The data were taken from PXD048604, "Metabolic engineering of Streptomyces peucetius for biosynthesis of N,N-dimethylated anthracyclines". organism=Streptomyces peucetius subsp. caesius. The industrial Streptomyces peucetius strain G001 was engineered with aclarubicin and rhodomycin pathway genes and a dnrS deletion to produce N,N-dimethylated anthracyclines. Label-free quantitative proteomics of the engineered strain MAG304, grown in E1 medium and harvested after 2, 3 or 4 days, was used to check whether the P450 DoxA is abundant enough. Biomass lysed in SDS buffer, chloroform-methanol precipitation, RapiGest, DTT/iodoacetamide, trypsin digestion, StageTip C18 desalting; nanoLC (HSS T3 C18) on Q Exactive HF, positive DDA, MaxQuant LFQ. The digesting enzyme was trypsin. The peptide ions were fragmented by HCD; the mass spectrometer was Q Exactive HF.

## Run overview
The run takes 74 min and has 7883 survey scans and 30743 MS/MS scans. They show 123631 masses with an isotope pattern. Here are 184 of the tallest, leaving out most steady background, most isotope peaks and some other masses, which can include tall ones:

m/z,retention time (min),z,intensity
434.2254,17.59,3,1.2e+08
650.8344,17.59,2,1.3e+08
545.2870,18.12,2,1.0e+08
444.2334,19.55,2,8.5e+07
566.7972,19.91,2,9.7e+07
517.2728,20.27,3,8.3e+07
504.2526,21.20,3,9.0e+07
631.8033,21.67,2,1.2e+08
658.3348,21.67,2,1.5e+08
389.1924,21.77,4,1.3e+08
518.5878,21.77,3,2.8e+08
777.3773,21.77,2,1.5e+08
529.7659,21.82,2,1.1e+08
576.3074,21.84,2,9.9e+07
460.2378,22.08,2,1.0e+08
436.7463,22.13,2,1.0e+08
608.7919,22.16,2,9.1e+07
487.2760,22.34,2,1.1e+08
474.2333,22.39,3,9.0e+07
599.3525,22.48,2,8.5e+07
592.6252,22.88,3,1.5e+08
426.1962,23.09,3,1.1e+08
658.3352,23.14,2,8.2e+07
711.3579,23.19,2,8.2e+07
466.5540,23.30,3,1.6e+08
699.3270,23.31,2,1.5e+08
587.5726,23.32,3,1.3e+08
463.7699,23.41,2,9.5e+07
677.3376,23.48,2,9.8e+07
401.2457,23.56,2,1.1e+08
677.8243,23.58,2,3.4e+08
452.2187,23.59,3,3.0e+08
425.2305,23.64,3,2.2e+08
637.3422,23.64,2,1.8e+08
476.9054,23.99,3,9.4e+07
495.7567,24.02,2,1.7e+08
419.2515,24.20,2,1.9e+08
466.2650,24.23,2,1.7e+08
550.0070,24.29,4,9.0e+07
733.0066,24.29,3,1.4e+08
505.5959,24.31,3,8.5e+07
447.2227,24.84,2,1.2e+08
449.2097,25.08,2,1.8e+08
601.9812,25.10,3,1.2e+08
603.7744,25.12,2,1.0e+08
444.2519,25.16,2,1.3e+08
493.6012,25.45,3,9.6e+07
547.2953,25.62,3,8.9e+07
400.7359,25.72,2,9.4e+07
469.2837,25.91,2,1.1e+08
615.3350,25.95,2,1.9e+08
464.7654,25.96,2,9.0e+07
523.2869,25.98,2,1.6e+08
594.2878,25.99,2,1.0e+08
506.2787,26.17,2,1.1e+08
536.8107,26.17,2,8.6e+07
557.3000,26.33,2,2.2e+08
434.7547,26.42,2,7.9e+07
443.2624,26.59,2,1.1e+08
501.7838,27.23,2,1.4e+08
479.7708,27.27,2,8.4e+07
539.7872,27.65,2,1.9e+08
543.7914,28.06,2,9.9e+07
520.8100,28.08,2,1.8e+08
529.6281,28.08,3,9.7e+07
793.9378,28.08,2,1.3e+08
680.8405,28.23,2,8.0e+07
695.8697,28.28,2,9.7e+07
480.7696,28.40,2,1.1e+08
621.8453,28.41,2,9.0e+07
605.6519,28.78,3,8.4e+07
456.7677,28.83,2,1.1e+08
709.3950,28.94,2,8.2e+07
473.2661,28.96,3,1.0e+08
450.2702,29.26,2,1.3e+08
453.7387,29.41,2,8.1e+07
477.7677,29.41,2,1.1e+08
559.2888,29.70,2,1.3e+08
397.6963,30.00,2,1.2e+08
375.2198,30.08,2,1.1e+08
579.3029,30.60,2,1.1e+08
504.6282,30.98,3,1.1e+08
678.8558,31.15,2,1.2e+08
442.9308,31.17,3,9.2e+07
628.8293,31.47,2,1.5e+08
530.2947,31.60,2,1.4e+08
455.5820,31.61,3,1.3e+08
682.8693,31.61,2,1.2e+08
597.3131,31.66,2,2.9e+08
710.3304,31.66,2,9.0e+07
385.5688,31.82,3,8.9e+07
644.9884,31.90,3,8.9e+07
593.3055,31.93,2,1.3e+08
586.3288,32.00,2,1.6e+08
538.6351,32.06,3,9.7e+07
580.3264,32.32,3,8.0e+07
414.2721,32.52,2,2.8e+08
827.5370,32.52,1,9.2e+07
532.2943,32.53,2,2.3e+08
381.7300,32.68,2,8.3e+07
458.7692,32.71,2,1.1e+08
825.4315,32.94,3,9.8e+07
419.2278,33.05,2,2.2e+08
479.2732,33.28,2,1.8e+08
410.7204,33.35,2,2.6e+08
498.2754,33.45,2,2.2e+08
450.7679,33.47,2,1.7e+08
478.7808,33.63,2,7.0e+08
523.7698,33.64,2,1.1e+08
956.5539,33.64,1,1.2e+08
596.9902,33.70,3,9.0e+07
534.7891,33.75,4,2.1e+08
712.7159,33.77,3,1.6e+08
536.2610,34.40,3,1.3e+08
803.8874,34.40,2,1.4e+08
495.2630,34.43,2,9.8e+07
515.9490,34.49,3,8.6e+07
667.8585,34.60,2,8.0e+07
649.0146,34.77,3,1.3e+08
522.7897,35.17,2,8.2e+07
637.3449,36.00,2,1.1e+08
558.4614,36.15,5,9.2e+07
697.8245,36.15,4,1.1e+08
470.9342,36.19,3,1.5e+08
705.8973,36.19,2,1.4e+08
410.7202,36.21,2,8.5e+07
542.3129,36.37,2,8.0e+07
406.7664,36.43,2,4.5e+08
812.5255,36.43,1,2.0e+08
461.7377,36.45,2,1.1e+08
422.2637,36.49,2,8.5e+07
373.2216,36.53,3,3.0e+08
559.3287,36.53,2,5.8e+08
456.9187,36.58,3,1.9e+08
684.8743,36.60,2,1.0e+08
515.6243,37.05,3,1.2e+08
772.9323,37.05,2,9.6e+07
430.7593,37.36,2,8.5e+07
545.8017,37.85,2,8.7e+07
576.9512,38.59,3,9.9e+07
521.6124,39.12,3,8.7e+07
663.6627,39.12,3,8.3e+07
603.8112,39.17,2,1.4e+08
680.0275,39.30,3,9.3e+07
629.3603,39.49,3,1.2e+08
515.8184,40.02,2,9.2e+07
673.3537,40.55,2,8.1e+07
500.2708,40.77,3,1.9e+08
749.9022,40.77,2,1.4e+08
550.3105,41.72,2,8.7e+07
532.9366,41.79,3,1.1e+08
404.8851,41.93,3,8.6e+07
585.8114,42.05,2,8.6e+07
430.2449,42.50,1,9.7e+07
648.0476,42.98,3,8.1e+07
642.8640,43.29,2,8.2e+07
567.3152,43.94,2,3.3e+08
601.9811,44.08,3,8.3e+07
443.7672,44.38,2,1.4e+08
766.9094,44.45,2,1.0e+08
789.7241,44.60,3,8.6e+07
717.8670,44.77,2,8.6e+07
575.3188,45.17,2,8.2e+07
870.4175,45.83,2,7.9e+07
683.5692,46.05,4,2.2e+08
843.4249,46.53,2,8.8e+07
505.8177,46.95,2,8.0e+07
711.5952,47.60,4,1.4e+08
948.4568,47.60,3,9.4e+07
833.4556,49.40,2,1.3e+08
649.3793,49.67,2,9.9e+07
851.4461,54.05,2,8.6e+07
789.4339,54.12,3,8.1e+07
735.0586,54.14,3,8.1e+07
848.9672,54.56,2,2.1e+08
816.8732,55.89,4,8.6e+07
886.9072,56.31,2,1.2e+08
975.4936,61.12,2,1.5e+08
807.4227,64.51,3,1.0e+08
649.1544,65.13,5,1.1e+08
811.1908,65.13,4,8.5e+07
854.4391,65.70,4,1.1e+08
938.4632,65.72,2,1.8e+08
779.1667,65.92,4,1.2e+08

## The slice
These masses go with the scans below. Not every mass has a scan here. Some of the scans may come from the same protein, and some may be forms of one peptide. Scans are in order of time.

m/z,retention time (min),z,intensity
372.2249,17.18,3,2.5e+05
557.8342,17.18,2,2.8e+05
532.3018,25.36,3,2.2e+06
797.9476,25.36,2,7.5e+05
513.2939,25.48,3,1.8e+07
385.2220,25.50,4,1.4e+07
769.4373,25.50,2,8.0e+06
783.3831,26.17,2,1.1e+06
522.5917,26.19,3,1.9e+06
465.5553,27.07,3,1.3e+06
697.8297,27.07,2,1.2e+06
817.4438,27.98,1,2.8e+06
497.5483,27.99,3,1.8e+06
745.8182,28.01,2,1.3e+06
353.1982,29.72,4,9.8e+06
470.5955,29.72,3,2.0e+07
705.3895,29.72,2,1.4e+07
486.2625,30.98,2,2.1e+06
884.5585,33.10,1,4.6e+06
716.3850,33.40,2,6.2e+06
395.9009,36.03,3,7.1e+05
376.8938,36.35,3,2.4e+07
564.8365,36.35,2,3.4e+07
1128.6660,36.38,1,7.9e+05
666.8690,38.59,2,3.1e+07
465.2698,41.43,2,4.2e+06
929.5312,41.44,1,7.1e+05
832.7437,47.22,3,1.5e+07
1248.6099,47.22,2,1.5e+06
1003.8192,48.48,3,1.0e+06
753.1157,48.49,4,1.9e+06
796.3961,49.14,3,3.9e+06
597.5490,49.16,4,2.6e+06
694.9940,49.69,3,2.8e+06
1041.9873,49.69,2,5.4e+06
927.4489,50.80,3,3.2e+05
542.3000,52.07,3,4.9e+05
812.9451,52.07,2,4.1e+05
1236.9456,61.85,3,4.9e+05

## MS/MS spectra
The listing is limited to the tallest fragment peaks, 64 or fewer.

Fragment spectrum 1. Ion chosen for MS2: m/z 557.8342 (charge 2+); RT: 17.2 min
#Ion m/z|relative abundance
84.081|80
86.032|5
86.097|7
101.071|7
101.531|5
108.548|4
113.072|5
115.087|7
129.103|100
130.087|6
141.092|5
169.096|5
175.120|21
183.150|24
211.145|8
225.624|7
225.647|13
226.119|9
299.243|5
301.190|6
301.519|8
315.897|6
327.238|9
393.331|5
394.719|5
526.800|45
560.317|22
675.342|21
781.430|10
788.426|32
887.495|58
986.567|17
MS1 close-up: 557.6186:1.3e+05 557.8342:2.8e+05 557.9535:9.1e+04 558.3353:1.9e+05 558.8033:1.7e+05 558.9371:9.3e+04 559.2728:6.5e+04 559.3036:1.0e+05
Likeliest peptide: KVVLDQKER
Reliability: 99%
Not ruled out: none close
Peak labels: 175.120 [y1], 560.317 [y4], 675.342 [y5], 788.426 [y6], 394.719 [y6^2], 887.495 [y7], 986.567 [y8], 327.238 [b3], 211.145 [b2-17], 299.243 [a3], 84.081 [imm. K-17], 86.097 [imm. L/I], 101.071 [imm. Q]

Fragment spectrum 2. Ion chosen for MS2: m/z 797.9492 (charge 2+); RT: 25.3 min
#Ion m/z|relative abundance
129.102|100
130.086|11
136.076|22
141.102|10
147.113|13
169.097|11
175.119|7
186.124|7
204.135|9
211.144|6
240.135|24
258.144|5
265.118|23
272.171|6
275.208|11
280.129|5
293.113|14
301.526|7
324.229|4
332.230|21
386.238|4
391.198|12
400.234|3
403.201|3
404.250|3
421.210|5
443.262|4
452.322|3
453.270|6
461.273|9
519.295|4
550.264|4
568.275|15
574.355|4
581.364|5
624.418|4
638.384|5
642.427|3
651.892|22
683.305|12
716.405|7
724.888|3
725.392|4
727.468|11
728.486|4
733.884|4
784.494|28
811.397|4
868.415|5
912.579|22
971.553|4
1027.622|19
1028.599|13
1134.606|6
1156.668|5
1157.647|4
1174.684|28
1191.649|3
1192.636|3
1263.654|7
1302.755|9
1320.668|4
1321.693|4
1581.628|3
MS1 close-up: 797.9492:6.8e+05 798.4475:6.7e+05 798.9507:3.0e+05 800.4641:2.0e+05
Likeliest peptide: YEKFDKPLIEK[Carbamidomethyl]K
Reliability: 65%
Not ruled out: YEKFDKPLIE[Carbamidomethyl]KK (prob. 10%); other (prob. 25%)
Peak labels under the best match: 147.113 [y1], 332.230 [y2], 461.273 [y3], 574.355 [y4], 784.494 [y6], 912.579 [y7], 1027.622 [y8], 1174.684 [y9], 1302.755 [y10], 651.892 [y10^2], 716.405 [y11^2], 293.113 [b2], 421.210 [b3], 568.275 [b4], 683.305 [b5], 811.397 [b6], 1134.606 [b9], 1263.654 [b10], 724.888 [b11^2], 129.102 [y1-18], 130.086 [y1-17], 443.262 [y3-18], 1156.668 [y9-18], 1157.647 [y9-17], 403.201 [b3-18], 550.264 [b4-18], 265.118 [a2], 211.144 [internal-PL], 240.135 [internal-EK-18], 258.144 [internal-EK], 324.229 [internal-PLI], 391.198 [internal-KFD], 452.322 [internal-KPLI], 453.270 [internal-PLIE], 519.295 [internal-KFDK], 638.384 [internal-PLIEK[Carbamidomethyl]], 136.076 [imm. Y], 725.392 [b11^2+i]

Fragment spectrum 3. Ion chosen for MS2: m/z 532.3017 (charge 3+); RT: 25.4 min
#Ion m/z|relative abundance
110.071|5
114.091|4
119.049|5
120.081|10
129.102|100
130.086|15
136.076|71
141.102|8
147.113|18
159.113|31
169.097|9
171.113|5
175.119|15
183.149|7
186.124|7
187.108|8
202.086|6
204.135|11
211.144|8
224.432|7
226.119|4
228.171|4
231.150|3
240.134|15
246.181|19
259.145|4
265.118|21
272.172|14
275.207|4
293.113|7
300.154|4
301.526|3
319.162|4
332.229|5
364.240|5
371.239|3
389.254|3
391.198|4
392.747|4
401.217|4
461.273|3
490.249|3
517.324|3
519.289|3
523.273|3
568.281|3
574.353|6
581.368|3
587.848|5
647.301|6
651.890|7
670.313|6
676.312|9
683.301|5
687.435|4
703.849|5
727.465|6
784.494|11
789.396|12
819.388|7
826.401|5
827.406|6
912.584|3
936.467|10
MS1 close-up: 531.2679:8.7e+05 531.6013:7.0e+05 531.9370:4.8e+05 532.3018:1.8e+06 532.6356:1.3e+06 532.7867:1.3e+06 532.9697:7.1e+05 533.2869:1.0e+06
Likeliest peptide: YEKFDKPLIEK[Carbamidomethyl]K
Reliability: 60%
Not ruled out: YEKFDKPLIE[Carbamidomethyl]KK (prob. 10%); other (prob. 30%)
Peak labels under the best match: 147.113 [y1], 332.229 [y2], 461.273 [y3], 574.353 [y4], 687.435 [y5], 784.494 [y6], 392.747 [y6^2], 912.584 [y7], 587.848 [y9^2], 651.890 [y10^2], 293.113 [b2], 568.281 [b4], 683.301 [b5], 129.102 [y1-18], 130.086 [y1-17], 265.118 [a2], 391.198 [internal-KFD], 519.289 [internal-KFDK], 120.081 [imm. F], 136.076 [imm. Y]

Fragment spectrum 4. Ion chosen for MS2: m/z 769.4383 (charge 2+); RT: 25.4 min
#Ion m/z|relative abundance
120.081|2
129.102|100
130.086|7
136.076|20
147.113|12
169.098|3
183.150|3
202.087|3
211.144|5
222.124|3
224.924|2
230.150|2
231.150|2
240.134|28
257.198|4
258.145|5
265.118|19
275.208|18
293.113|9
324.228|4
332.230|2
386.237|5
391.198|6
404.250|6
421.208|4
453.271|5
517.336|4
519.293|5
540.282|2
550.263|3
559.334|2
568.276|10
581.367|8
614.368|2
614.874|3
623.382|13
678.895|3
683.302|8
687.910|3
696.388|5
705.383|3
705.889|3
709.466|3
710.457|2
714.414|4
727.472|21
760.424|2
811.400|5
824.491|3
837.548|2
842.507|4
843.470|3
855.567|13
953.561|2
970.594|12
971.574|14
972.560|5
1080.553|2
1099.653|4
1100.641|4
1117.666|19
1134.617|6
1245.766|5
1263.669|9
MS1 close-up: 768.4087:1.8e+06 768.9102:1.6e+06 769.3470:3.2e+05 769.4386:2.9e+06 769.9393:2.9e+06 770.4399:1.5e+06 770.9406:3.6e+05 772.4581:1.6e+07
Likeliest peptide: YEKFDKPLIEKK
Reliability: 99%
Not ruled out: none close
Peak labels: 147.113 [y1], 275.208 [y2], 404.250 [y3], 517.336 [y4], 727.472 [y6], 855.567 [y7], 970.594 [y8], 1117.666 [y9], 559.334 [y9^2], 1245.766 [y10], 623.382 [y10^2], 687.910 [y11^2], 293.113 [b2], 421.208 [b3], 568.276 [b4], 683.302 [b5], 811.400 [b6], 1134.617 [b9], 1263.669 [b10], 696.388 [b11^2], 129.102 [y1-18], 130.086 [y1-17], 257.198 [y2-18], 386.237 [y3-18], 709.466 [y6-18], 837.548 [y7-18], 953.561 [y8-17], 1099.653 [y9-18], 1100.641 [y9-17], 614.874 [y10-17^2], 678.895 [y11-18^2], 550.263 [b4-18], 265.118 [a2], 540.282 [a4], 760.424 [p-18^2], 183.150 [internal-PL-28], 211.144 [internal-PL], 230.150 [internal-EK-28], 240.134 [internal-EK-18], 258.145 [internal-EK], 324.228 [internal-PLI], 391.198 [internal-KFD], 453.271 [internal-PLIE], 519.293 [internal-KFDK], 581.367 [internal-PLIEK], 120.081 [imm. F], 136.076 [imm. Y]

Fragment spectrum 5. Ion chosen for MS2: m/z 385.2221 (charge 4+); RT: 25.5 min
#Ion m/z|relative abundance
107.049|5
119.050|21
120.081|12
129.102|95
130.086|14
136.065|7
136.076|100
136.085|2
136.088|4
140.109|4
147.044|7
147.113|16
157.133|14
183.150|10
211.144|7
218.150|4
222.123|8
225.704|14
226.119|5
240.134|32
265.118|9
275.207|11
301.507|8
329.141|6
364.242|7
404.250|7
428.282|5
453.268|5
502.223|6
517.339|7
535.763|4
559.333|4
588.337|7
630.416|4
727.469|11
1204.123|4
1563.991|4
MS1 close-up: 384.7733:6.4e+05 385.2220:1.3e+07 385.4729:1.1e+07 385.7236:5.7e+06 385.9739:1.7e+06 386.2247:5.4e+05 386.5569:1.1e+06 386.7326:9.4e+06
The same neutral mass as scan 4, in a different charge state and at about the same time. The peaks in common include that scan's y1, y2, y3, y4, y6 and y9^2.
Likeliest peptide: YEKFDKPLIEKK
Reliability: 99%
Not ruled out: none close
Peak labels: 147.113 [y1], 275.207 [y2], 404.250 [y3], 517.339 [y4], 630.416 [y5], 727.469 [y6], 364.242 [y6^2], 428.282 [y7^2], 559.333 [y9^2], 129.102 [y1-18], 130.086 [y1-17], 265.118 [a2], 183.150 [internal-PL-28], 211.144 [internal-PL], 453.268 [internal-PLIE], 120.081 [imm. F], 136.076 [imm. Y]

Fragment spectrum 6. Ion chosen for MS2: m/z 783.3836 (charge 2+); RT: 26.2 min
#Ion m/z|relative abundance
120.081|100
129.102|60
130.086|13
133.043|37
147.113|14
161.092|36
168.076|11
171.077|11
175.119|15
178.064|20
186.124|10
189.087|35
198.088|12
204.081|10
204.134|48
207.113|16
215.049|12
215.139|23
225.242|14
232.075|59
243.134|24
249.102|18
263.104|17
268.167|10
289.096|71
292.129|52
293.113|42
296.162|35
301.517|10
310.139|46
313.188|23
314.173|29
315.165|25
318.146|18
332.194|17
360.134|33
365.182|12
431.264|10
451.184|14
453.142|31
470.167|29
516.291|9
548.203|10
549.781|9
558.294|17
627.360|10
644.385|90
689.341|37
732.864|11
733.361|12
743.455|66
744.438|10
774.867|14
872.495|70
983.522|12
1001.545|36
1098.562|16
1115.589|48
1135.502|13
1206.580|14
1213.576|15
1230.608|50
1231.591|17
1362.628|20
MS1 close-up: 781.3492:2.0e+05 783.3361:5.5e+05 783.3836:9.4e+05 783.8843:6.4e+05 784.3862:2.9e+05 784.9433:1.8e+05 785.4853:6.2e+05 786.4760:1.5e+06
Likeliest peptide: TSFDNEEVGRVQGK
Reliability: 99%
Not ruled out: none close
Peak labels: 147.113 [y1], 204.134 [y2], 332.194 [y3], 431.264 [y4], 644.385 [y6], 743.455 [y7], 872.495 [y8], 1001.545 [y9], 1115.589 [y10], 558.294 [y10^2], 1230.608 [y11], 689.341 [y12^2], 732.864 [y13^2], 189.087 [b2], 451.184 [b4], 1135.502 [b10], 1362.628 [b12], 129.102 [y1-18], 130.086 [y1-17], 186.124 [y2-18], 315.165 [y3-17], 627.360 [y6-17], 983.522 [y9-18], 1098.562 [y10-17], 549.781 [y10-17^2], 1213.576 [y11-17], 171.077 [b2-18], 318.146 [b3-18], 548.203 [b5-17], 161.092 [a2], 774.867 [p-17^2], 263.104 [internal-FD], 120.081 [imm. F], 733.361 [y13^2+i]

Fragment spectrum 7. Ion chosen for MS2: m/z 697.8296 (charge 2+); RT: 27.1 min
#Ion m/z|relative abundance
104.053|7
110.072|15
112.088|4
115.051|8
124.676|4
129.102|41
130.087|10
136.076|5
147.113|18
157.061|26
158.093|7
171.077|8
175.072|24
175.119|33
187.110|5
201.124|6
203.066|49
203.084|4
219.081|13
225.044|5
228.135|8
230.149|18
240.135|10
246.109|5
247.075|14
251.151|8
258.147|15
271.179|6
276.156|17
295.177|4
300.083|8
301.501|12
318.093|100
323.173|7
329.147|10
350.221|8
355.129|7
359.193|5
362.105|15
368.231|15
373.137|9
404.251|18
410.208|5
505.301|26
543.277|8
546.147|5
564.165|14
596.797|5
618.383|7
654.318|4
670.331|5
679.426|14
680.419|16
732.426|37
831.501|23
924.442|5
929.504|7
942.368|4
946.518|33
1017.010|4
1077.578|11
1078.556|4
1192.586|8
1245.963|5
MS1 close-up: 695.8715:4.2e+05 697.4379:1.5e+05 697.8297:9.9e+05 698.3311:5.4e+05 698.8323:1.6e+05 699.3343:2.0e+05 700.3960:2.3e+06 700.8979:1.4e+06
Likeliest peptide: SDDMDVNITKEK
Reliability: 99%
Not ruled out: none close
Peak labels: 147.113 [y1], 276.156 [y2], 404.251 [y3], 505.301 [y4], 618.383 [y5], 732.426 [y6], 831.501 [y7], 946.518 [y8], 1192.586 [y10], 596.797 [y10^2], 654.318 [y11^2], 203.066 [b2], 318.093 [b3], 564.165 [b5], 129.102 [y1-18], 130.087 [y1-17], 258.147 [y2-18], 929.504 [y8-17], 300.083 [b3-18], 546.147 [b5-18], 175.072 [a2], 219.081 [internal-DM-28], 228.135 [internal-NI], 230.149 [internal-TK], 247.075 [internal-DM], 329.147 [internal-DVN], 359.193 [internal-TKE], 362.105 [internal-DDM], 104.053 [imm. M]

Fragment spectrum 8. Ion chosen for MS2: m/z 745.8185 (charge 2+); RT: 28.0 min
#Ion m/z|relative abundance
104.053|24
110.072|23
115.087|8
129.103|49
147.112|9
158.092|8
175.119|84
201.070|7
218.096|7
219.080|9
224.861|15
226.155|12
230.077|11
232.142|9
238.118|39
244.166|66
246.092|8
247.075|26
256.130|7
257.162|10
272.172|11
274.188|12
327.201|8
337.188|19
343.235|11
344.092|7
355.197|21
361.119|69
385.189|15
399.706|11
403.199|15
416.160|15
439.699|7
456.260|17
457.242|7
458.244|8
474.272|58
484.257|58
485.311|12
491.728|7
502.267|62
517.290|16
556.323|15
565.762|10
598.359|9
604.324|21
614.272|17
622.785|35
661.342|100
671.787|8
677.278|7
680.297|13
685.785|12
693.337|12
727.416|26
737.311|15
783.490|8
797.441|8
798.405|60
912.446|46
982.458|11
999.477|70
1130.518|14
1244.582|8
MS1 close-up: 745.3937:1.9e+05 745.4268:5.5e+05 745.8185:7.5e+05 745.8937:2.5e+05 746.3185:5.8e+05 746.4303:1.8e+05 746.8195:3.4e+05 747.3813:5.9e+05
Likeliest peptide: MDNMSNHGSGWVR
Reliability: 99%
Not ruled out: none close
Peak labels: 175.119 [y1], 274.188 [y2], 517.290 [y4], 604.324 [y5], 661.342 [y6], 798.405 [y7], 399.706 [y7^2], 912.446 [y8], 999.477 [y9], 1130.518 [y10], 565.762 [y10^2], 622.785 [y11^2], 680.297 [y12^2], 247.075 [b2], 361.119 [b3], 158.092 [y1-17], 257.162 [y2-17], 982.458 [y9-17], 491.728 [y9-17^2], 614.272 [y11-17^2], 671.787 [y12-17^2], 344.092 [b3-17], 219.080 [a2], 737.311 [p-17^2], 218.096 [internal-NM-28], 230.077 [internal-DN], 246.092 [internal-NM], 104.053 [imm. M], 110.072 [imm. H]

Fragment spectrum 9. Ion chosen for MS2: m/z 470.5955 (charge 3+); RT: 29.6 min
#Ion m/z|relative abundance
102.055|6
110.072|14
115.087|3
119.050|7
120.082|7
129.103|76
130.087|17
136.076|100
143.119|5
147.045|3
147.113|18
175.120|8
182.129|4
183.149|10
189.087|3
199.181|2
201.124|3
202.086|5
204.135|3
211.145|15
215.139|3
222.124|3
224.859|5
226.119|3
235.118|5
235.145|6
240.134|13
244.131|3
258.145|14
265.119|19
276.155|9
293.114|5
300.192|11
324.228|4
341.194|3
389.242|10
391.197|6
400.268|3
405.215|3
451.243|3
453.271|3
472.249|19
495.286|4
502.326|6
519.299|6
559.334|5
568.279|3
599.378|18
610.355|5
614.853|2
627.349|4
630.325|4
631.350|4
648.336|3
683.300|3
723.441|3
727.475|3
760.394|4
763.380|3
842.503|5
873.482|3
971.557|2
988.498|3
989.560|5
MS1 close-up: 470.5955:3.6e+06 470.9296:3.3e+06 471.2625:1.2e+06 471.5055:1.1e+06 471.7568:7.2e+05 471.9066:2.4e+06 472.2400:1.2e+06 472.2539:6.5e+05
Against scan 5, this peptide measures about 128.09 Da lighter. The peaks in common include scan 5's y1. Moved by the same mass, divided by the ion's charge: that scan's y3 to 276.155 (y2 here), y4 to 389.242 (y3 here), y5 to 502.326 (y4 here), y6 to 599.378 (y5 here), y6^2 to 300.192 (y5^2 here).
Likeliest peptide: YEKFDKPLIEK
Reliability: 99%
Not ruled out: none close
Peak labels: 147.113 [y1], 276.155 [y2], 389.242 [y3], 502.326 [y4], 599.378 [y5], 300.192 [y5^2], 727.475 [y6], 842.503 [y7], 989.560 [y8], 495.286 [y8^2], 559.334 [y9^2], 293.114 [b2], 568.279 [b4], 683.300 [b5], 129.103 [y1-18], 130.087 [y1-17], 258.145 [y2-18], 971.557 [y8-18], 614.853 [y10-18^2], 265.119 [a2], 183.149 [internal-PL-28], 211.145 [internal-PL], 244.131 [internal-DK], 324.228 [internal-PLI], 391.197 [internal-KFD], 405.215 [internal-EKF], 453.271 [internal-PLIE], 102.055 [imm. E], 120.082 [imm. F], 136.076 [imm. Y]

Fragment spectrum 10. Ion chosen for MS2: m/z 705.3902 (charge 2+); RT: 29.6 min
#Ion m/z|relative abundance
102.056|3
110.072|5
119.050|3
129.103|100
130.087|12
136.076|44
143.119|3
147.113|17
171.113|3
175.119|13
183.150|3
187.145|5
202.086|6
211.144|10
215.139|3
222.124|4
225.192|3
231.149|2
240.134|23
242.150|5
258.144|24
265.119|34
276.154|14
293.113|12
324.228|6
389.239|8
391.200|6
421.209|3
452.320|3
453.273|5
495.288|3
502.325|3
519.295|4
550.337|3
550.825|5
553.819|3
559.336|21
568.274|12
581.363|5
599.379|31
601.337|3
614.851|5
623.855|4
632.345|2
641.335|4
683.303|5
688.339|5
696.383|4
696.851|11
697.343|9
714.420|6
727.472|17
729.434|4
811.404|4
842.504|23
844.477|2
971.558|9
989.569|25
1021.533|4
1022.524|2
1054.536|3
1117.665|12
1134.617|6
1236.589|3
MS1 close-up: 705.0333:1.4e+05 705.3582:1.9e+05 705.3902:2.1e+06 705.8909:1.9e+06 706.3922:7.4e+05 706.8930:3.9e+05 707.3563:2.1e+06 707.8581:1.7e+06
The same neutral mass as scan 9, in a different charge state and at about the same time. Recurring here: that scan's y3, y4, y5, y6, y7, y8, y8^2 and y9^2.
Likeliest peptide: YEKFDKPLIEK
Reliability: 99%
Not ruled out: none close
Peak labels: 147.113 [y1], 276.154 [y2], 389.239 [y3], 502.325 [y4], 599.379 [y5], 727.472 [y6], 842.504 [y7], 989.569 [y8], 495.288 [y8^2], 1117.665 [y9], 559.336 [y9^2], 623.855 [y10^2], 293.113 [b2], 421.209 [b3], 568.274 [b4], 683.303 [b5], 811.404 [b6], 1021.533 [b8], 1134.617 [b9], 632.345 [b10^2], 129.103 [y1-18], 130.087 [y1-17], 258.144 [y2-18], 581.363 [y5-18], 971.558 [y8-18], 550.337 [y9-18^2], 550.825 [y9-17^2], 614.851 [y10-18^2], 265.119 [a2], 696.383 [p-18^2], 183.150 [internal-PL-28], 211.144 [internal-PL], 324.228 [internal-PLI], 391.200 [internal-KFD], 452.320 [internal-KPLI], 453.273 [internal-PLIE], 519.295 [internal-KFDK], 102.056 [imm. E], 136.076 [imm. Y]

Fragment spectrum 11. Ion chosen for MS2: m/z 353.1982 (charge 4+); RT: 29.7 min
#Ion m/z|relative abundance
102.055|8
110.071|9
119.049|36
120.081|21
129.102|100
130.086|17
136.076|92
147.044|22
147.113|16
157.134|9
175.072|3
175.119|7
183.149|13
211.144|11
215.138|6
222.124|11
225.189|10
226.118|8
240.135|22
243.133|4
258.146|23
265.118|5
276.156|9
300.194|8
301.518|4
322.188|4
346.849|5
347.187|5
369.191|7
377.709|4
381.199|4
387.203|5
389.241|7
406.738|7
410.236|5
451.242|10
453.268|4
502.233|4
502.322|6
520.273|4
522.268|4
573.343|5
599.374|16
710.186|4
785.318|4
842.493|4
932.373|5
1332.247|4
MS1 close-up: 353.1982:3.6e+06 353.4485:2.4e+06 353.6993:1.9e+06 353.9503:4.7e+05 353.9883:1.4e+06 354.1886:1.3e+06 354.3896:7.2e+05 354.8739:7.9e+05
The same neutral mass as scan 9, in a different charge state and at about the same time. Recurring here: scan 9's y1, y2, y3, y4, y5, y5^2 and y7.
Likeliest peptide: YEKFDKPLIEK
Reliability: 99%
Not ruled out: none close
Peak labels: 147.113 [y1], 276.156 [y2], 389.241 [y3], 502.322 [y4], 599.374 [y5], 300.194 [y5^2], 842.493 [y7], 129.102 [y1-18], 130.086 [y1-17], 258.146 [y2-18], 265.118 [a2], 453.268 [internal-PLIE], 102.055 [imm. E], 120.081 [imm. F], 136.076 [imm. Y]

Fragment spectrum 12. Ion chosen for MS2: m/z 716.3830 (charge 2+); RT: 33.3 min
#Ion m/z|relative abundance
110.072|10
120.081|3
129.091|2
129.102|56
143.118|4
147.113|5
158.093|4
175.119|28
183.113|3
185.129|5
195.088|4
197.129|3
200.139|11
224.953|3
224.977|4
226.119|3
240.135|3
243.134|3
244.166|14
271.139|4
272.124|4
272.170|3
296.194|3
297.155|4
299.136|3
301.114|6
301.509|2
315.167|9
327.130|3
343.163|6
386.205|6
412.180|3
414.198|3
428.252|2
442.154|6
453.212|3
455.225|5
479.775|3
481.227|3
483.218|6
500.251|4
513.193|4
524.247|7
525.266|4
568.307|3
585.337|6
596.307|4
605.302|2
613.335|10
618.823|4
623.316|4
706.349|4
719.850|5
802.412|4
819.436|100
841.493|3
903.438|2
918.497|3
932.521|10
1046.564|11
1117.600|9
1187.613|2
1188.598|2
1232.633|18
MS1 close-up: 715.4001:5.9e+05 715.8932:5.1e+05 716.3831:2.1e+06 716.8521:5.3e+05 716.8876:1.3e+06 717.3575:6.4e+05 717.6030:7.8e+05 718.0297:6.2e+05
Likeliest peptide: unassigned

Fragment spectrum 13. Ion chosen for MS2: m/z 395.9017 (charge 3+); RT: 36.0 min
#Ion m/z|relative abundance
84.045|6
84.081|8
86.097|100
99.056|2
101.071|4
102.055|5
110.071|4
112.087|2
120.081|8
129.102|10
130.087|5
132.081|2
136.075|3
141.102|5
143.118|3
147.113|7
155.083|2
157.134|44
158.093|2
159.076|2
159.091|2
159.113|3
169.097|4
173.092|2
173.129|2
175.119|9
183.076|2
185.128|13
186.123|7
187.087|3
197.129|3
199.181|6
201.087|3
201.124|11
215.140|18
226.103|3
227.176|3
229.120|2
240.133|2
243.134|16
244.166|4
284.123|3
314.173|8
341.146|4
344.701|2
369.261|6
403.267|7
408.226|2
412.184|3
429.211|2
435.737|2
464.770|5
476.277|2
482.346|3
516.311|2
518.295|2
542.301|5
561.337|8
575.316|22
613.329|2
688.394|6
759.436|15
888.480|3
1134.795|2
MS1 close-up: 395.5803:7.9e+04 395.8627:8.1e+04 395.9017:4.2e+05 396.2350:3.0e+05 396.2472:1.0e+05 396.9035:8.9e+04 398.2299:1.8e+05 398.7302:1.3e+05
Likeliest peptide: ALLEALGDK[Carbamidomethyl]AK
Reliability: 75%
Not ruled out: other (prob. 25%)
Peak labels: 147.113 [y1], 403.267 [y3], 518.295 [y4], 575.316 [y5], 688.394 [y6], 344.701 [y6^2], 759.436 [y7], 888.480 [y8], 185.128 [b2], 129.102 [y1-18], 130.087 [y1-17], 201.124 [y2-17], 435.737 [y8-18^2], 157.134 [a2], 173.092 [internal-EA-28], 183.076 [internal-EA-18], 199.181 [internal-LL-28], 201.087 [internal-EA], 215.140 [internal-LE-28], 227.176 [internal-LL], 243.134 [internal-LE], 314.173 [internal-LEA], 429.211 [internal-GDK[Carbamidomethyl]A], 84.045 [imm. E-18], 84.081 [imm. K-17], 86.097 [imm. L/I], 102.055 [imm. E]

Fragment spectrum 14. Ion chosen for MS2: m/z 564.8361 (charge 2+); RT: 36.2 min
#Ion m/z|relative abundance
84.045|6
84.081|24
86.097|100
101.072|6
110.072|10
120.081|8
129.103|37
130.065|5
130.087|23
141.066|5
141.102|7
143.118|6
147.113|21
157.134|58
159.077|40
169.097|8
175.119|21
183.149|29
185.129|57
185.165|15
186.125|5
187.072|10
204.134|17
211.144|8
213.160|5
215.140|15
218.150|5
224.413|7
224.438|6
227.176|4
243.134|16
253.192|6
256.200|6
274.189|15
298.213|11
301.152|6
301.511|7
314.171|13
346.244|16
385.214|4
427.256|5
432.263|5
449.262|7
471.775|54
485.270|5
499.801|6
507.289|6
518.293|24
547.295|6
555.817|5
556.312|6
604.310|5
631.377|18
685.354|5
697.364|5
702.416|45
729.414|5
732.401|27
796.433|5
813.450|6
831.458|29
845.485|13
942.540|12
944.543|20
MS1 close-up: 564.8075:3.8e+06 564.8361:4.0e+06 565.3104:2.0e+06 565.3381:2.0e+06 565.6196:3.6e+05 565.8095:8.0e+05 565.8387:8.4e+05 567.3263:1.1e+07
Likeliest peptide: ALLEALGDKAK
Reliability: 99%
Not ruled out: none close
Peak labels: 147.113 [y1], 218.150 [y2], 346.244 [y3], 518.293 [y5], 631.377 [y6], 702.416 [y7], 831.458 [y8], 944.543 [y9], 185.129 [b2], 298.213 [b3], 427.256 [b4], 129.103 [y1-18], 130.087 [y1-17], 813.450 [y8-18], 157.134 [a2], 215.140 [internal-LE-28], 227.176 [internal-LL], 243.134 [internal-LE], 301.152 [internal-GDK], 314.171 [internal-LEA], 84.045 [imm. E-18], 84.081 [imm. K-17], 86.097 [imm. L/I]

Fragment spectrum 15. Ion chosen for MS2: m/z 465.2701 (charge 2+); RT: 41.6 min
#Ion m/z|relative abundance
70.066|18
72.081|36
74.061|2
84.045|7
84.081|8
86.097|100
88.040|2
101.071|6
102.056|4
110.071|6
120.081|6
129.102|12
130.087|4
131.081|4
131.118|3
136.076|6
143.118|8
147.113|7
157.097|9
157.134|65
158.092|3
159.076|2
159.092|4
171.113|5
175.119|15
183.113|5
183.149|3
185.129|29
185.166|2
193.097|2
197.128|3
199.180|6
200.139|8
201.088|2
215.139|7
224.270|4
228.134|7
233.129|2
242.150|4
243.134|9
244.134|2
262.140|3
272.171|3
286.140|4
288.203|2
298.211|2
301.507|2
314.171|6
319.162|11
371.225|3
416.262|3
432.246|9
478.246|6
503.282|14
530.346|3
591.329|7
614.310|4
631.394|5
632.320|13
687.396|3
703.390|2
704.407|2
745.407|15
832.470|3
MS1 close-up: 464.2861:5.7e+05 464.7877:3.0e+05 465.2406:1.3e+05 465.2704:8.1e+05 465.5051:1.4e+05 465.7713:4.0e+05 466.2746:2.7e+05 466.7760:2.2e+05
Against scan 14, this peptide measures about 199.13 Da lighter. The peaks in common include that scan's b2, b3 and y1. Moved by the same mass: scan 14's y5 to 319.162 (y3 here), y6 to 432.246 (y4 here), y7 to 503.282 (y5 here), y8 to 632.320 (y6 here), y9 to 745.407 (y7 here).
Likeliest peptide: ALLEALGDK
Reliability: 99%
Not ruled out: none close
Peak labels: 147.113 [y1], 262.140 [y2], 319.162 [y3], 432.246 [y4], 503.282 [y5], 632.320 [y6], 745.407 [y7], 185.129 [b2], 298.211 [b3], 129.102 [y1-18], 130.087 [y1-17], 614.310 [y6-18], 157.134 [a2], 143.118 [internal-LG-28], 171.113 [internal-LG], 201.088 [internal-EA], 215.139 [internal-LE-28], 242.150 [internal-ALG], 243.134 [internal-LE], 286.140 [internal-LGD], 314.171 [internal-LEA], 84.045 [imm. E-18], 84.081 [imm. K-17], 86.097 [imm. L/I], 88.040 [imm. D], 102.056 [imm. E]

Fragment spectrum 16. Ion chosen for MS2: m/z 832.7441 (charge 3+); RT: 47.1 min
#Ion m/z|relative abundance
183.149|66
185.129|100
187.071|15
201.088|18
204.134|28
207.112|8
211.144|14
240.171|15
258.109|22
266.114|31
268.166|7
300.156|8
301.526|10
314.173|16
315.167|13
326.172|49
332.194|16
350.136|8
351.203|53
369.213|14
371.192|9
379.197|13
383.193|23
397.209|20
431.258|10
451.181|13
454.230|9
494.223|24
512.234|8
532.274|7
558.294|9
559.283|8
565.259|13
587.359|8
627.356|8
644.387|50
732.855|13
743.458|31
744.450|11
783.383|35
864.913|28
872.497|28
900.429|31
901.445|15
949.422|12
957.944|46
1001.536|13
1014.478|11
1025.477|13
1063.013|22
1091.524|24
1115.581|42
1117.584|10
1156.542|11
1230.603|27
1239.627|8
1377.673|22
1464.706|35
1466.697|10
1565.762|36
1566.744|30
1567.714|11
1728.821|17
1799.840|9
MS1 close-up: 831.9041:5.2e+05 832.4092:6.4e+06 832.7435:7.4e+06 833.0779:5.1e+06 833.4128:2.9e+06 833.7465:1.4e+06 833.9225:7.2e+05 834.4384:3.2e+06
Likeliest peptide: LAEGPIDAYTSFDNEEVGRVQGK with an M+1 precursor
Reliability: 99%
Not ruled out: none close
Peak labels: 204.134 [y2], 332.194 [y3], 431.258 [y4], 587.359 [y5], 644.387 [y6], 743.458 [y7], 872.497 [y8], 1001.536 [y9], 1115.581 [y10], 558.294 [y10^2], 1230.603 [y11], 1377.673 [y12], 1464.706 [y13], 732.855 [y13^2], 1565.762 [y14], 783.383 [y14^2], 1728.821 [y15], 864.913 [y15^2], 1799.840 [y16], 900.429 [y16^2], 957.944 [y17^2], 1014.478 [y18^2], 1063.013 [y19^2], 1091.524 [y20^2], 185.129 [b2], 314.173 [b3], 371.192 [b4], 315.167 [y3-17], 627.356 [y6-17], 949.422 [y17-17^2], 183.149 [internal-PI-28], 187.071 [internal-EG], 201.088 [internal-AE], 211.144 [internal-PI], 258.109 [internal-AEG], 268.166 [internal-GPI], 300.156 [internal-IDA], 326.172 [internal-PID], 350.136 [internal-DAY], 383.193 [internal-GPID], 397.209 [internal-EGPI], 451.181 [internal-DAYT]

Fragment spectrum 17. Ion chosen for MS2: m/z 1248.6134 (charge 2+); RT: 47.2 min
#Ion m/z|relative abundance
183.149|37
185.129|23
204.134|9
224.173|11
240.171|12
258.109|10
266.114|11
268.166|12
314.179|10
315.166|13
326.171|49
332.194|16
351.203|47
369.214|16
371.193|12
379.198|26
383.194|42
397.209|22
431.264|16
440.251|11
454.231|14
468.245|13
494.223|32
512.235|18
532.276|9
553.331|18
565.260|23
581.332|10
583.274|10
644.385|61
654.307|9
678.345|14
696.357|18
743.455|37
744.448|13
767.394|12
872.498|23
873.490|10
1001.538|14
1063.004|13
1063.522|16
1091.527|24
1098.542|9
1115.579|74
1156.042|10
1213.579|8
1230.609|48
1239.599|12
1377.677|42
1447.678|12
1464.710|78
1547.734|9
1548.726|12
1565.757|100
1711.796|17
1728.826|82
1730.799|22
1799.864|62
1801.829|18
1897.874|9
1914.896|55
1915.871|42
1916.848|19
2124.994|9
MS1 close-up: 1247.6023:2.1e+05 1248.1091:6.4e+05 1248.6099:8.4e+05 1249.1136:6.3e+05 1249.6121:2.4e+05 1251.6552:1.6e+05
Likeliest peptide: LAEGPIDAYTSFDNEEVGRVQGK with an M+1 precursor
Reliability: 99%
Not ruled out: none close
Peak labels: 204.134 [y2], 332.194 [y3], 431.264 [y4], 644.385 [y6], 743.455 [y7], 872.498 [y8], 1001.538 [y9], 1115.579 [y10], 1230.609 [y11], 1377.677 [y12], 1464.710 [y13], 1565.757 [y14], 1728.826 [y15], 1799.864 [y16], 1914.896 [y17], 1091.527 [y20^2], 1156.042 [y21^2], 185.129 [b2], 371.193 [b4], 468.245 [b5], 581.332 [b6], 696.357 [b7], 767.394 [b8], 315.166 [y3-17], 1213.579 [y11-17], 1447.678 [y13-17], 1547.734 [y14-18], 1548.726 [y14-17], 1711.796 [y15-17], 1897.874 [y17-17], 678.345 [b7-18], 440.251 [a5], 553.331 [a6], 1239.599 [p-17^2], 258.109 [internal-AEG], 268.166 [internal-GPI], 326.171 [internal-PID], 383.194 [internal-GPID], 397.209 [internal-EGPI]

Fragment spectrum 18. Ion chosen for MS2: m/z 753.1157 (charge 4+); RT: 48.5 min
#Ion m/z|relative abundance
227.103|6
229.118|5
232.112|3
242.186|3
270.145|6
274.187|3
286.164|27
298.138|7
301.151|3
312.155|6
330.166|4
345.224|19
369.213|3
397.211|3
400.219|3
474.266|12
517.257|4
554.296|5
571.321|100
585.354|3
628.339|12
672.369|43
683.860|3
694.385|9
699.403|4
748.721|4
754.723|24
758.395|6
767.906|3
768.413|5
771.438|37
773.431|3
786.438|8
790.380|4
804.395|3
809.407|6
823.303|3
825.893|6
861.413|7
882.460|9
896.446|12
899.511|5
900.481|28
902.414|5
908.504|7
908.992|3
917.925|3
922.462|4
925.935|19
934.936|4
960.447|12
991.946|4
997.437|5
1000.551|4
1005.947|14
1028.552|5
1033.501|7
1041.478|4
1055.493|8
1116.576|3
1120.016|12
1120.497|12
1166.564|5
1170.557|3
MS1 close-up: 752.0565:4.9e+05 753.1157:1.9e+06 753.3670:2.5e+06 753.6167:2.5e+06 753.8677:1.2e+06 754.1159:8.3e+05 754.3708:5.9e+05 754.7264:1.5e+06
Likeliest peptide: KLSLEQSLEFC[Carbamidomethyl]RDDEC[Carbamidomethyl]VEVTPEAVR
Reliability: 99%
Not ruled out: none close
Peak labels: 274.187 [y2], 345.224 [y3], 474.266 [y4], 571.321 [y5], 286.164 [y5^2], 672.369 [y6], 771.438 [y7], 900.481 [y8], 242.186 [b2], 699.403 [b6], 786.438 [b7], 899.511 [b8], 1028.552 [b9], 861.413 [b14^2], 925.935 [b15^2], 1005.947 [b16^2], 1055.493 [b17^2], 1120.016 [b18^2], 554.296 [y5-17], 882.460 [y8-18], 997.437 [b16-17^2], 227.103 [internal-PE], 229.118 [internal-VE], 298.138 [internal-PEA], 312.155 [internal-SLE-18], 330.166 [internal-SLE], 397.211 [internal-PEAV]

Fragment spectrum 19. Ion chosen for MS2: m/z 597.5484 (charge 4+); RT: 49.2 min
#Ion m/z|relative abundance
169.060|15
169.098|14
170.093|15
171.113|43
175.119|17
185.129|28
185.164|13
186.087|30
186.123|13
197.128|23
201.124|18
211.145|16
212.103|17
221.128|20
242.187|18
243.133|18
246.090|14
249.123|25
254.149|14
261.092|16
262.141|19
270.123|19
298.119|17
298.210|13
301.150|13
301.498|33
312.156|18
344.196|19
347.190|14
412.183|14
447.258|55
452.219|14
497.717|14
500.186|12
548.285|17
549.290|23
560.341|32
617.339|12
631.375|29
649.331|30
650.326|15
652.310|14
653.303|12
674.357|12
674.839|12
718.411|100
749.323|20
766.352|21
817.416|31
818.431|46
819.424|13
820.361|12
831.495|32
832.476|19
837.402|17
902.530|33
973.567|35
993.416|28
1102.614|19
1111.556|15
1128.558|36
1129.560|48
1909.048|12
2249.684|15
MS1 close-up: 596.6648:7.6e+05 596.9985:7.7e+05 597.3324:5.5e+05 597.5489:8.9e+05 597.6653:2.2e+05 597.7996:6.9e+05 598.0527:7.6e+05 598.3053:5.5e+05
Likeliest peptide: EWKPENANANMEAAISALGKDK
Reliability: 99%
Not ruled out: none close
Peak labels: 262.141 [y2], 447.258 [y4], 560.341 [y5], 631.375 [y6], 718.411 [y7], 831.495 [y8], 902.530 [y9], 973.567 [y10], 1102.614 [y11], 617.339 [y12^2], 674.357 [y13^2], 1129.560 [y21^2], 298.119 [b2-18], 652.310 [b5-18], 653.303 [b5-17], 766.352 [b6-18], 837.402 [b7-18], 301.150 [internal-GKD], 412.183 [internal-PENA]

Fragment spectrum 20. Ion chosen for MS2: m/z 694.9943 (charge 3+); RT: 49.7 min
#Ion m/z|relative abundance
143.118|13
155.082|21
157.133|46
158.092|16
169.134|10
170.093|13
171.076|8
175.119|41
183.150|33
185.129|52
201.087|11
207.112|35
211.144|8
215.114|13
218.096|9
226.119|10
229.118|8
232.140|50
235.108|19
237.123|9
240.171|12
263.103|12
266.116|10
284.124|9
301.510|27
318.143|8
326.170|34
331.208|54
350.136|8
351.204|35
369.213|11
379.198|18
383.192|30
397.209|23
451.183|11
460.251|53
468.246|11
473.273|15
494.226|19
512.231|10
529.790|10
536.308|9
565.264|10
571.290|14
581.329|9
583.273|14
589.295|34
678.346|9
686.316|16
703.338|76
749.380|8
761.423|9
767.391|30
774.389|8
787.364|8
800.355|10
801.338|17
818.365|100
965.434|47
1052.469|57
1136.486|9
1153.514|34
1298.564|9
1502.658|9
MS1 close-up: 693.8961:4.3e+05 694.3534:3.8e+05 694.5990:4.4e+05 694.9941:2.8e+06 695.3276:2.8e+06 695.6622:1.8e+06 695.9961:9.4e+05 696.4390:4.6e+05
Likeliest peptide: LAEGPIDAYTSFDNEEVGR
Reliability: 99%
Not ruled out: none close
Peak labels: 175.119 [y1], 232.140 [y2], 331.208 [y3], 460.251 [y4], 589.295 [y5], 703.338 [y6], 818.365 [y7], 965.434 [y8], 1052.469 [y9], 1153.514 [y10], 185.129 [b2], 468.246 [b5], 581.329 [b6], 767.391 [b8], 158.092 [y1-17], 215.114 [y2-17], 571.290 [y5-18], 686.316 [y6-17], 800.355 [y7-18], 801.338 [y7-17], 1136.486 [y10-17], 1298.564 [y11-18], 678.346 [b7-18], 749.380 [b8-18], 157.133 [a2], 155.082 [internal-GP], 183.150 [internal-PI-28], 201.087 [internal-AE], 207.112 [internal-AY-28], 211.144 [internal-PI], 229.118 [internal-ID], 235.108 [internal-AY], 263.103 [internal-FD], 266.116 [internal-EGP-18], 284.124 [internal-EGP], 326.170 [internal-PID], 350.136 [internal-DAY], 383.192 [internal-GPID], 397.209 [internal-EGPI], 451.183 [internal-DAYT]

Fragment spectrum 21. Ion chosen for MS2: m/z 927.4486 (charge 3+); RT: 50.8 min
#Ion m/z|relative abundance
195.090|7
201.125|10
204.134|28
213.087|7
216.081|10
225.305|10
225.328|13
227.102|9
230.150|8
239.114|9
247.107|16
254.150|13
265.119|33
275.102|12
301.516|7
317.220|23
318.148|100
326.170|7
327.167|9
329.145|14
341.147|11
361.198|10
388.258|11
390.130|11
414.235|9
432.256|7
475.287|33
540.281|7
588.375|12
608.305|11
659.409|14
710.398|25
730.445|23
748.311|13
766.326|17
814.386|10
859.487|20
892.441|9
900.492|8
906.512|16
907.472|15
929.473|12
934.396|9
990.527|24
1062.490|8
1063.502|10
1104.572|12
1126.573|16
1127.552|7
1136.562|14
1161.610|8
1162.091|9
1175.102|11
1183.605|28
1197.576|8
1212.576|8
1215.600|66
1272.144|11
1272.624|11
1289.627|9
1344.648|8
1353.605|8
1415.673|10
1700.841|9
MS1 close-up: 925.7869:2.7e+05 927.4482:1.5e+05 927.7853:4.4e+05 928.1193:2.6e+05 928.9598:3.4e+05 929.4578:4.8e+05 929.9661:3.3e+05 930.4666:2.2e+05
Likeliest peptide: EYDTKEWKPENANANMEAAISALGK
Reliability: 99%
Not ruled out: none close
Peak labels: 204.134 [y2], 317.220 [y3], 388.258 [y4], 475.287 [y5], 588.375 [y6], 659.409 [y7], 730.445 [y8], 859.487 [y9], 990.527 [y10], 1104.572 [y11], 1700.841 [y17], 1136.562 [y21^2], 766.326 [b6], 1272.624 [y13-17], 275.102 [b2-18], 390.130 [b3-18], 748.311 [b6-18], 934.396 [b7-18], 1062.490 [b8-18], 265.119 [a2], 341.147 [internal-PEN], 1063.502 [b8-18+i]

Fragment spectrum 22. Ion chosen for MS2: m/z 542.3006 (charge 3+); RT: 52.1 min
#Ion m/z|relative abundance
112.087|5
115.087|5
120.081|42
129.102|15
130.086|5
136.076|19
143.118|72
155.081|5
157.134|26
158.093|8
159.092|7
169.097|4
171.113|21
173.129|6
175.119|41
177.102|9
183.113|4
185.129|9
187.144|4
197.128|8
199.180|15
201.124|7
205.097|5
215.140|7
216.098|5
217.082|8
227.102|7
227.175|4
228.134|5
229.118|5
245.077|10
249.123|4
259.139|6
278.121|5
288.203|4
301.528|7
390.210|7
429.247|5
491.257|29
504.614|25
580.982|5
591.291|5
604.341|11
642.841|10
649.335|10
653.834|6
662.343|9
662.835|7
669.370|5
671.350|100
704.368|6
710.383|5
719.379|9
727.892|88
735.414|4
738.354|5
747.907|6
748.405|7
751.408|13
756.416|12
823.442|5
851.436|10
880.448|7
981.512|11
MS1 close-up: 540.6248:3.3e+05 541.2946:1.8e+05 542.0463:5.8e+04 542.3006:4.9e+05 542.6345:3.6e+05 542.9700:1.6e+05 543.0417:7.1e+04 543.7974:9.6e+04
Likeliest peptide: GLIGFRTEFLTNTR
Reliability: 99%
Not ruled out: none close
Peak labels: 175.119 [y1], 390.210 [y3], 491.257 [y4], 604.341 [y5], 751.408 [y6], 880.448 [y7], 642.841 [y10^2], 671.350 [y11^2], 727.892 [y12^2], 171.113 [b2], 158.093 [y1-17], 259.139 [y2-17], 662.343 [y11-18^2], 662.835 [y11-17^2], 719.379 [y12-17^2], 143.118 [a2], 177.102 [internal-GF-28], 187.144 [internal-LT-28], 197.128 [internal-LT-18], 199.180 [internal-LI-28], 205.097 [internal-GF], 215.140 [internal-LT], 216.098 [internal-TN], 227.175 [internal-LI], 112.087 [imm. R-17], 120.081 [imm. F]

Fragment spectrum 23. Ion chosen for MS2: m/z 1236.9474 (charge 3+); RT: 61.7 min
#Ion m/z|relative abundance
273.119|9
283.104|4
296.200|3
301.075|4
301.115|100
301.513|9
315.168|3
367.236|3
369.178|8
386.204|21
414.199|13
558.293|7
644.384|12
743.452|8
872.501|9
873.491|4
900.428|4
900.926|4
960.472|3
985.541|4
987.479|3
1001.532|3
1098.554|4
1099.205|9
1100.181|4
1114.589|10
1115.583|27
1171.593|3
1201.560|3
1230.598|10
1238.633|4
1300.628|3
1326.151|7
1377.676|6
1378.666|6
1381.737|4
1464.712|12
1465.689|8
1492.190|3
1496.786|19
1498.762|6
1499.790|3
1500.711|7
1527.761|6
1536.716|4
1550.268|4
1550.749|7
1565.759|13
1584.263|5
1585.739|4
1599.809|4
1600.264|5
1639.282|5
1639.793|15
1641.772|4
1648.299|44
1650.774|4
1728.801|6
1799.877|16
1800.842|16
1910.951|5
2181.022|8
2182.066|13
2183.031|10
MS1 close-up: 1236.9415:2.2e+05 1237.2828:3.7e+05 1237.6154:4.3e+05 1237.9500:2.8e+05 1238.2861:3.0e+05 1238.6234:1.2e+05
Relative to scan 6, the neutral mass is about 2143.07 Da heavier. The peaks in common include that scan's y6, y7, y8, y9, y10, y10^2 and y11.
Likeliest peptide: [Carbamidomethyl]-DAGIPVVAYDRLAEGPIDAYTSFDNEEVGRVQGK
Reliability: 70%
Not ruled out: other (prob. 30%)
Peak labels: 644.384 [y6], 743.452 [y7], 872.501 [y8], 1001.532 [y9], 1115.583 [y10], 558.293 [y10^2], 1230.598 [y11], 1377.676 [y12], 1464.712 [y13], 1565.759 [y14], 1728.801 [y15], 1799.877 [y16], 900.428 [y16^2], 2182.066 [y20], 1326.151 [y24^2], 1500.711 [y27^2], 1550.268 [y28^2], 1599.809 [y29^2], 1648.299 [y30^2], 301.115 [b3], 414.199 [b4], 1527.761 [b14], 1639.793 [b30^2], 315.168 [y3-17], 1098.554 [y10-17], 1492.190 [y27-17^2], 1639.282 [y30-18^2], 283.104 [b3-18], 1381.737 [b13-17], 273.119 [a3], 386.204 [a4], 1499.790 [a14], 296.200 [internal-PVV], 367.236 [internal-GIPV], 900.926 [y16^2+i]

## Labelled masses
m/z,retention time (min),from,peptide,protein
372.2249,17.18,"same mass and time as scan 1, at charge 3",KVVLDQKER,typA
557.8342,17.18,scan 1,KVVLDQKER,typA
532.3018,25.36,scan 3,YEKFDKPLIEK[Carbamidomethyl]K (uncertain),"Substrate-binding domain-containing protein (A0ABY6IDM4), if the peptide is right"
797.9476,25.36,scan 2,YEKFDKPLIEK[Carbamidomethyl]K (uncertain),"Substrate-binding domain-containing protein (A0ABY6IDM4), if the peptide is right"
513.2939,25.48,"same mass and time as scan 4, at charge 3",YEKFDKPLIEKK,Substrate-binding domain-containing protein (A0ABY6IDM4)
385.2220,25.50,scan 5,YEKFDKPLIEKK,Substrate-binding domain-containing protein (A0ABY6IDM4)
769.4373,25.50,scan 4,YEKFDKPLIEKK,Substrate-binding domain-containing protein (A0ABY6IDM4)
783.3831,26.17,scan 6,TSFDNEEVGRVQGK,Substrate-binding domain-containing protein (A0ABY6IDM4)
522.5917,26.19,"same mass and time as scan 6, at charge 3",TSFDNEEVGRVQGK,Substrate-binding domain-containing protein (A0ABY6IDM4)
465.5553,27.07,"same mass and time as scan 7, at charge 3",SDDMDVNITKEK,typA
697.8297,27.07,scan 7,SDDMDVNITKEK,typA
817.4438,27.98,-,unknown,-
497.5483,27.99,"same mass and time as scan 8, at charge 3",MDNMSNHGSGWVR,typA
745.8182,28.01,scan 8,MDNMSNHGSGWVR,typA
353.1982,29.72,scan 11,YEKFDKPLIEK,Substrate-binding domain-containing protein (A0ABY6IDM4)
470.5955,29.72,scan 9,YEKFDKPLIEK,Substrate-binding domain-containing protein (A0ABY6IDM4)
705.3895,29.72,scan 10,YEKFDKPLIEK,Substrate-binding domain-containing protein (A0ABY6IDM4)
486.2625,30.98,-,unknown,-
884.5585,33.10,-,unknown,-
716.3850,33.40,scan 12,unknown,-
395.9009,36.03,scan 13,ALLEALGDK[Carbamidomethyl]AK (uncertain),"Substrate-binding domain-containing protein (A0ABY6IDM4), if the peptide is right"
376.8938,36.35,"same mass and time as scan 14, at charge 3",ALLEALGDKAK,Substrate-binding domain-containing protein (A0ABY6IDM4)
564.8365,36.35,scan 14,ALLEALGDKAK,Substrate-binding domain-containing protein (A0ABY6IDM4)
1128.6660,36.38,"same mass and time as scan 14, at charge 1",ALLEALGDKAK,Substrate-binding domain-containing protein (A0ABY6IDM4)
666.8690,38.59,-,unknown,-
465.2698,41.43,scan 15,ALLEALGDK,Substrate-binding domain-containing protein (A0ABY6IDM4)
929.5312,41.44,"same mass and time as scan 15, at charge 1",ALLEALGDK,Substrate-binding domain-containing protein (A0ABY6IDM4)
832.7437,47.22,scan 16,LAEGPIDAYTSFDNEEVGRVQGK with an M+1 precursor,Substrate-binding domain-containing protein (A0ABY6IDM4)
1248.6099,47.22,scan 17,LAEGPIDAYTSFDNEEVGRVQGK with an M+1 precursor,Substrate-binding domain-containing protein (A0ABY6IDM4)
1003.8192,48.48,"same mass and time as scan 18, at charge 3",KLSLEQSLEFC[Carbamidomethyl]RDDEC[Carbamidomethyl]VEVTPEAVR,typA
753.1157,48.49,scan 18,KLSLEQSLEFC[Carbamidomethyl]RDDEC[Carbamidomethyl]VEVTPEAVR,typA
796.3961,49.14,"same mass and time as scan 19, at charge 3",EWKPENANANMEAAISALGKDK,Substrate-binding domain-containing protein (A0ABY6IDM4)
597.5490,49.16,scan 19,EWKPENANANMEAAISALGKDK,Substrate-binding domain-containing protein (A0ABY6IDM4)
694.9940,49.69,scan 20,LAEGPIDAYTSFDNEEVGR,Substrate-binding domain-containing protein (A0ABY6IDM4)
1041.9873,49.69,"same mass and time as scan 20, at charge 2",LAEGPIDAYTSFDNEEVGR,Substrate-binding domain-containing protein (A0ABY6IDM4)
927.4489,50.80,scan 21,EYDTKEWKPENANANMEAAISALGK,Substrate-binding domain-containing protein (A0ABY6IDM4)
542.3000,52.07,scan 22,GLIGFRTEFLTNTR,typA
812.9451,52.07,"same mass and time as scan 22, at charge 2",GLIGFRTEFLTNTR,typA
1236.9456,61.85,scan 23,[Carbamidomethyl]-DAGIPVVAYDRLAEGPIDAYTSFDNEEVGRVQGK (uncertain),"Substrate-binding domain-containing protein (A0ABY6IDM4), if the peptide is right"

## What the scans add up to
- Scans 1, 7, 8, 18 and 22: 5 peptides of Large ribosomal subunit assembly factor BipA (typA, A0ABY6IB10). These scans cover residues 455-467, 476-489, 558-569, 590-614 and 617-625 of its 635 residues.
- Scans 4, 5, 6, 9, 10, 11, 14, 15, 16, 17, 19, 20 and 21: 9 peptides of Substrate-binding domain-containing protein (OGH68_29060, A0ABY6IDM4). These scans cover residues 59-70, 138-171 and 207-233 of its 370 residues. Scans 2, 3, 13 and 23 may belong here too.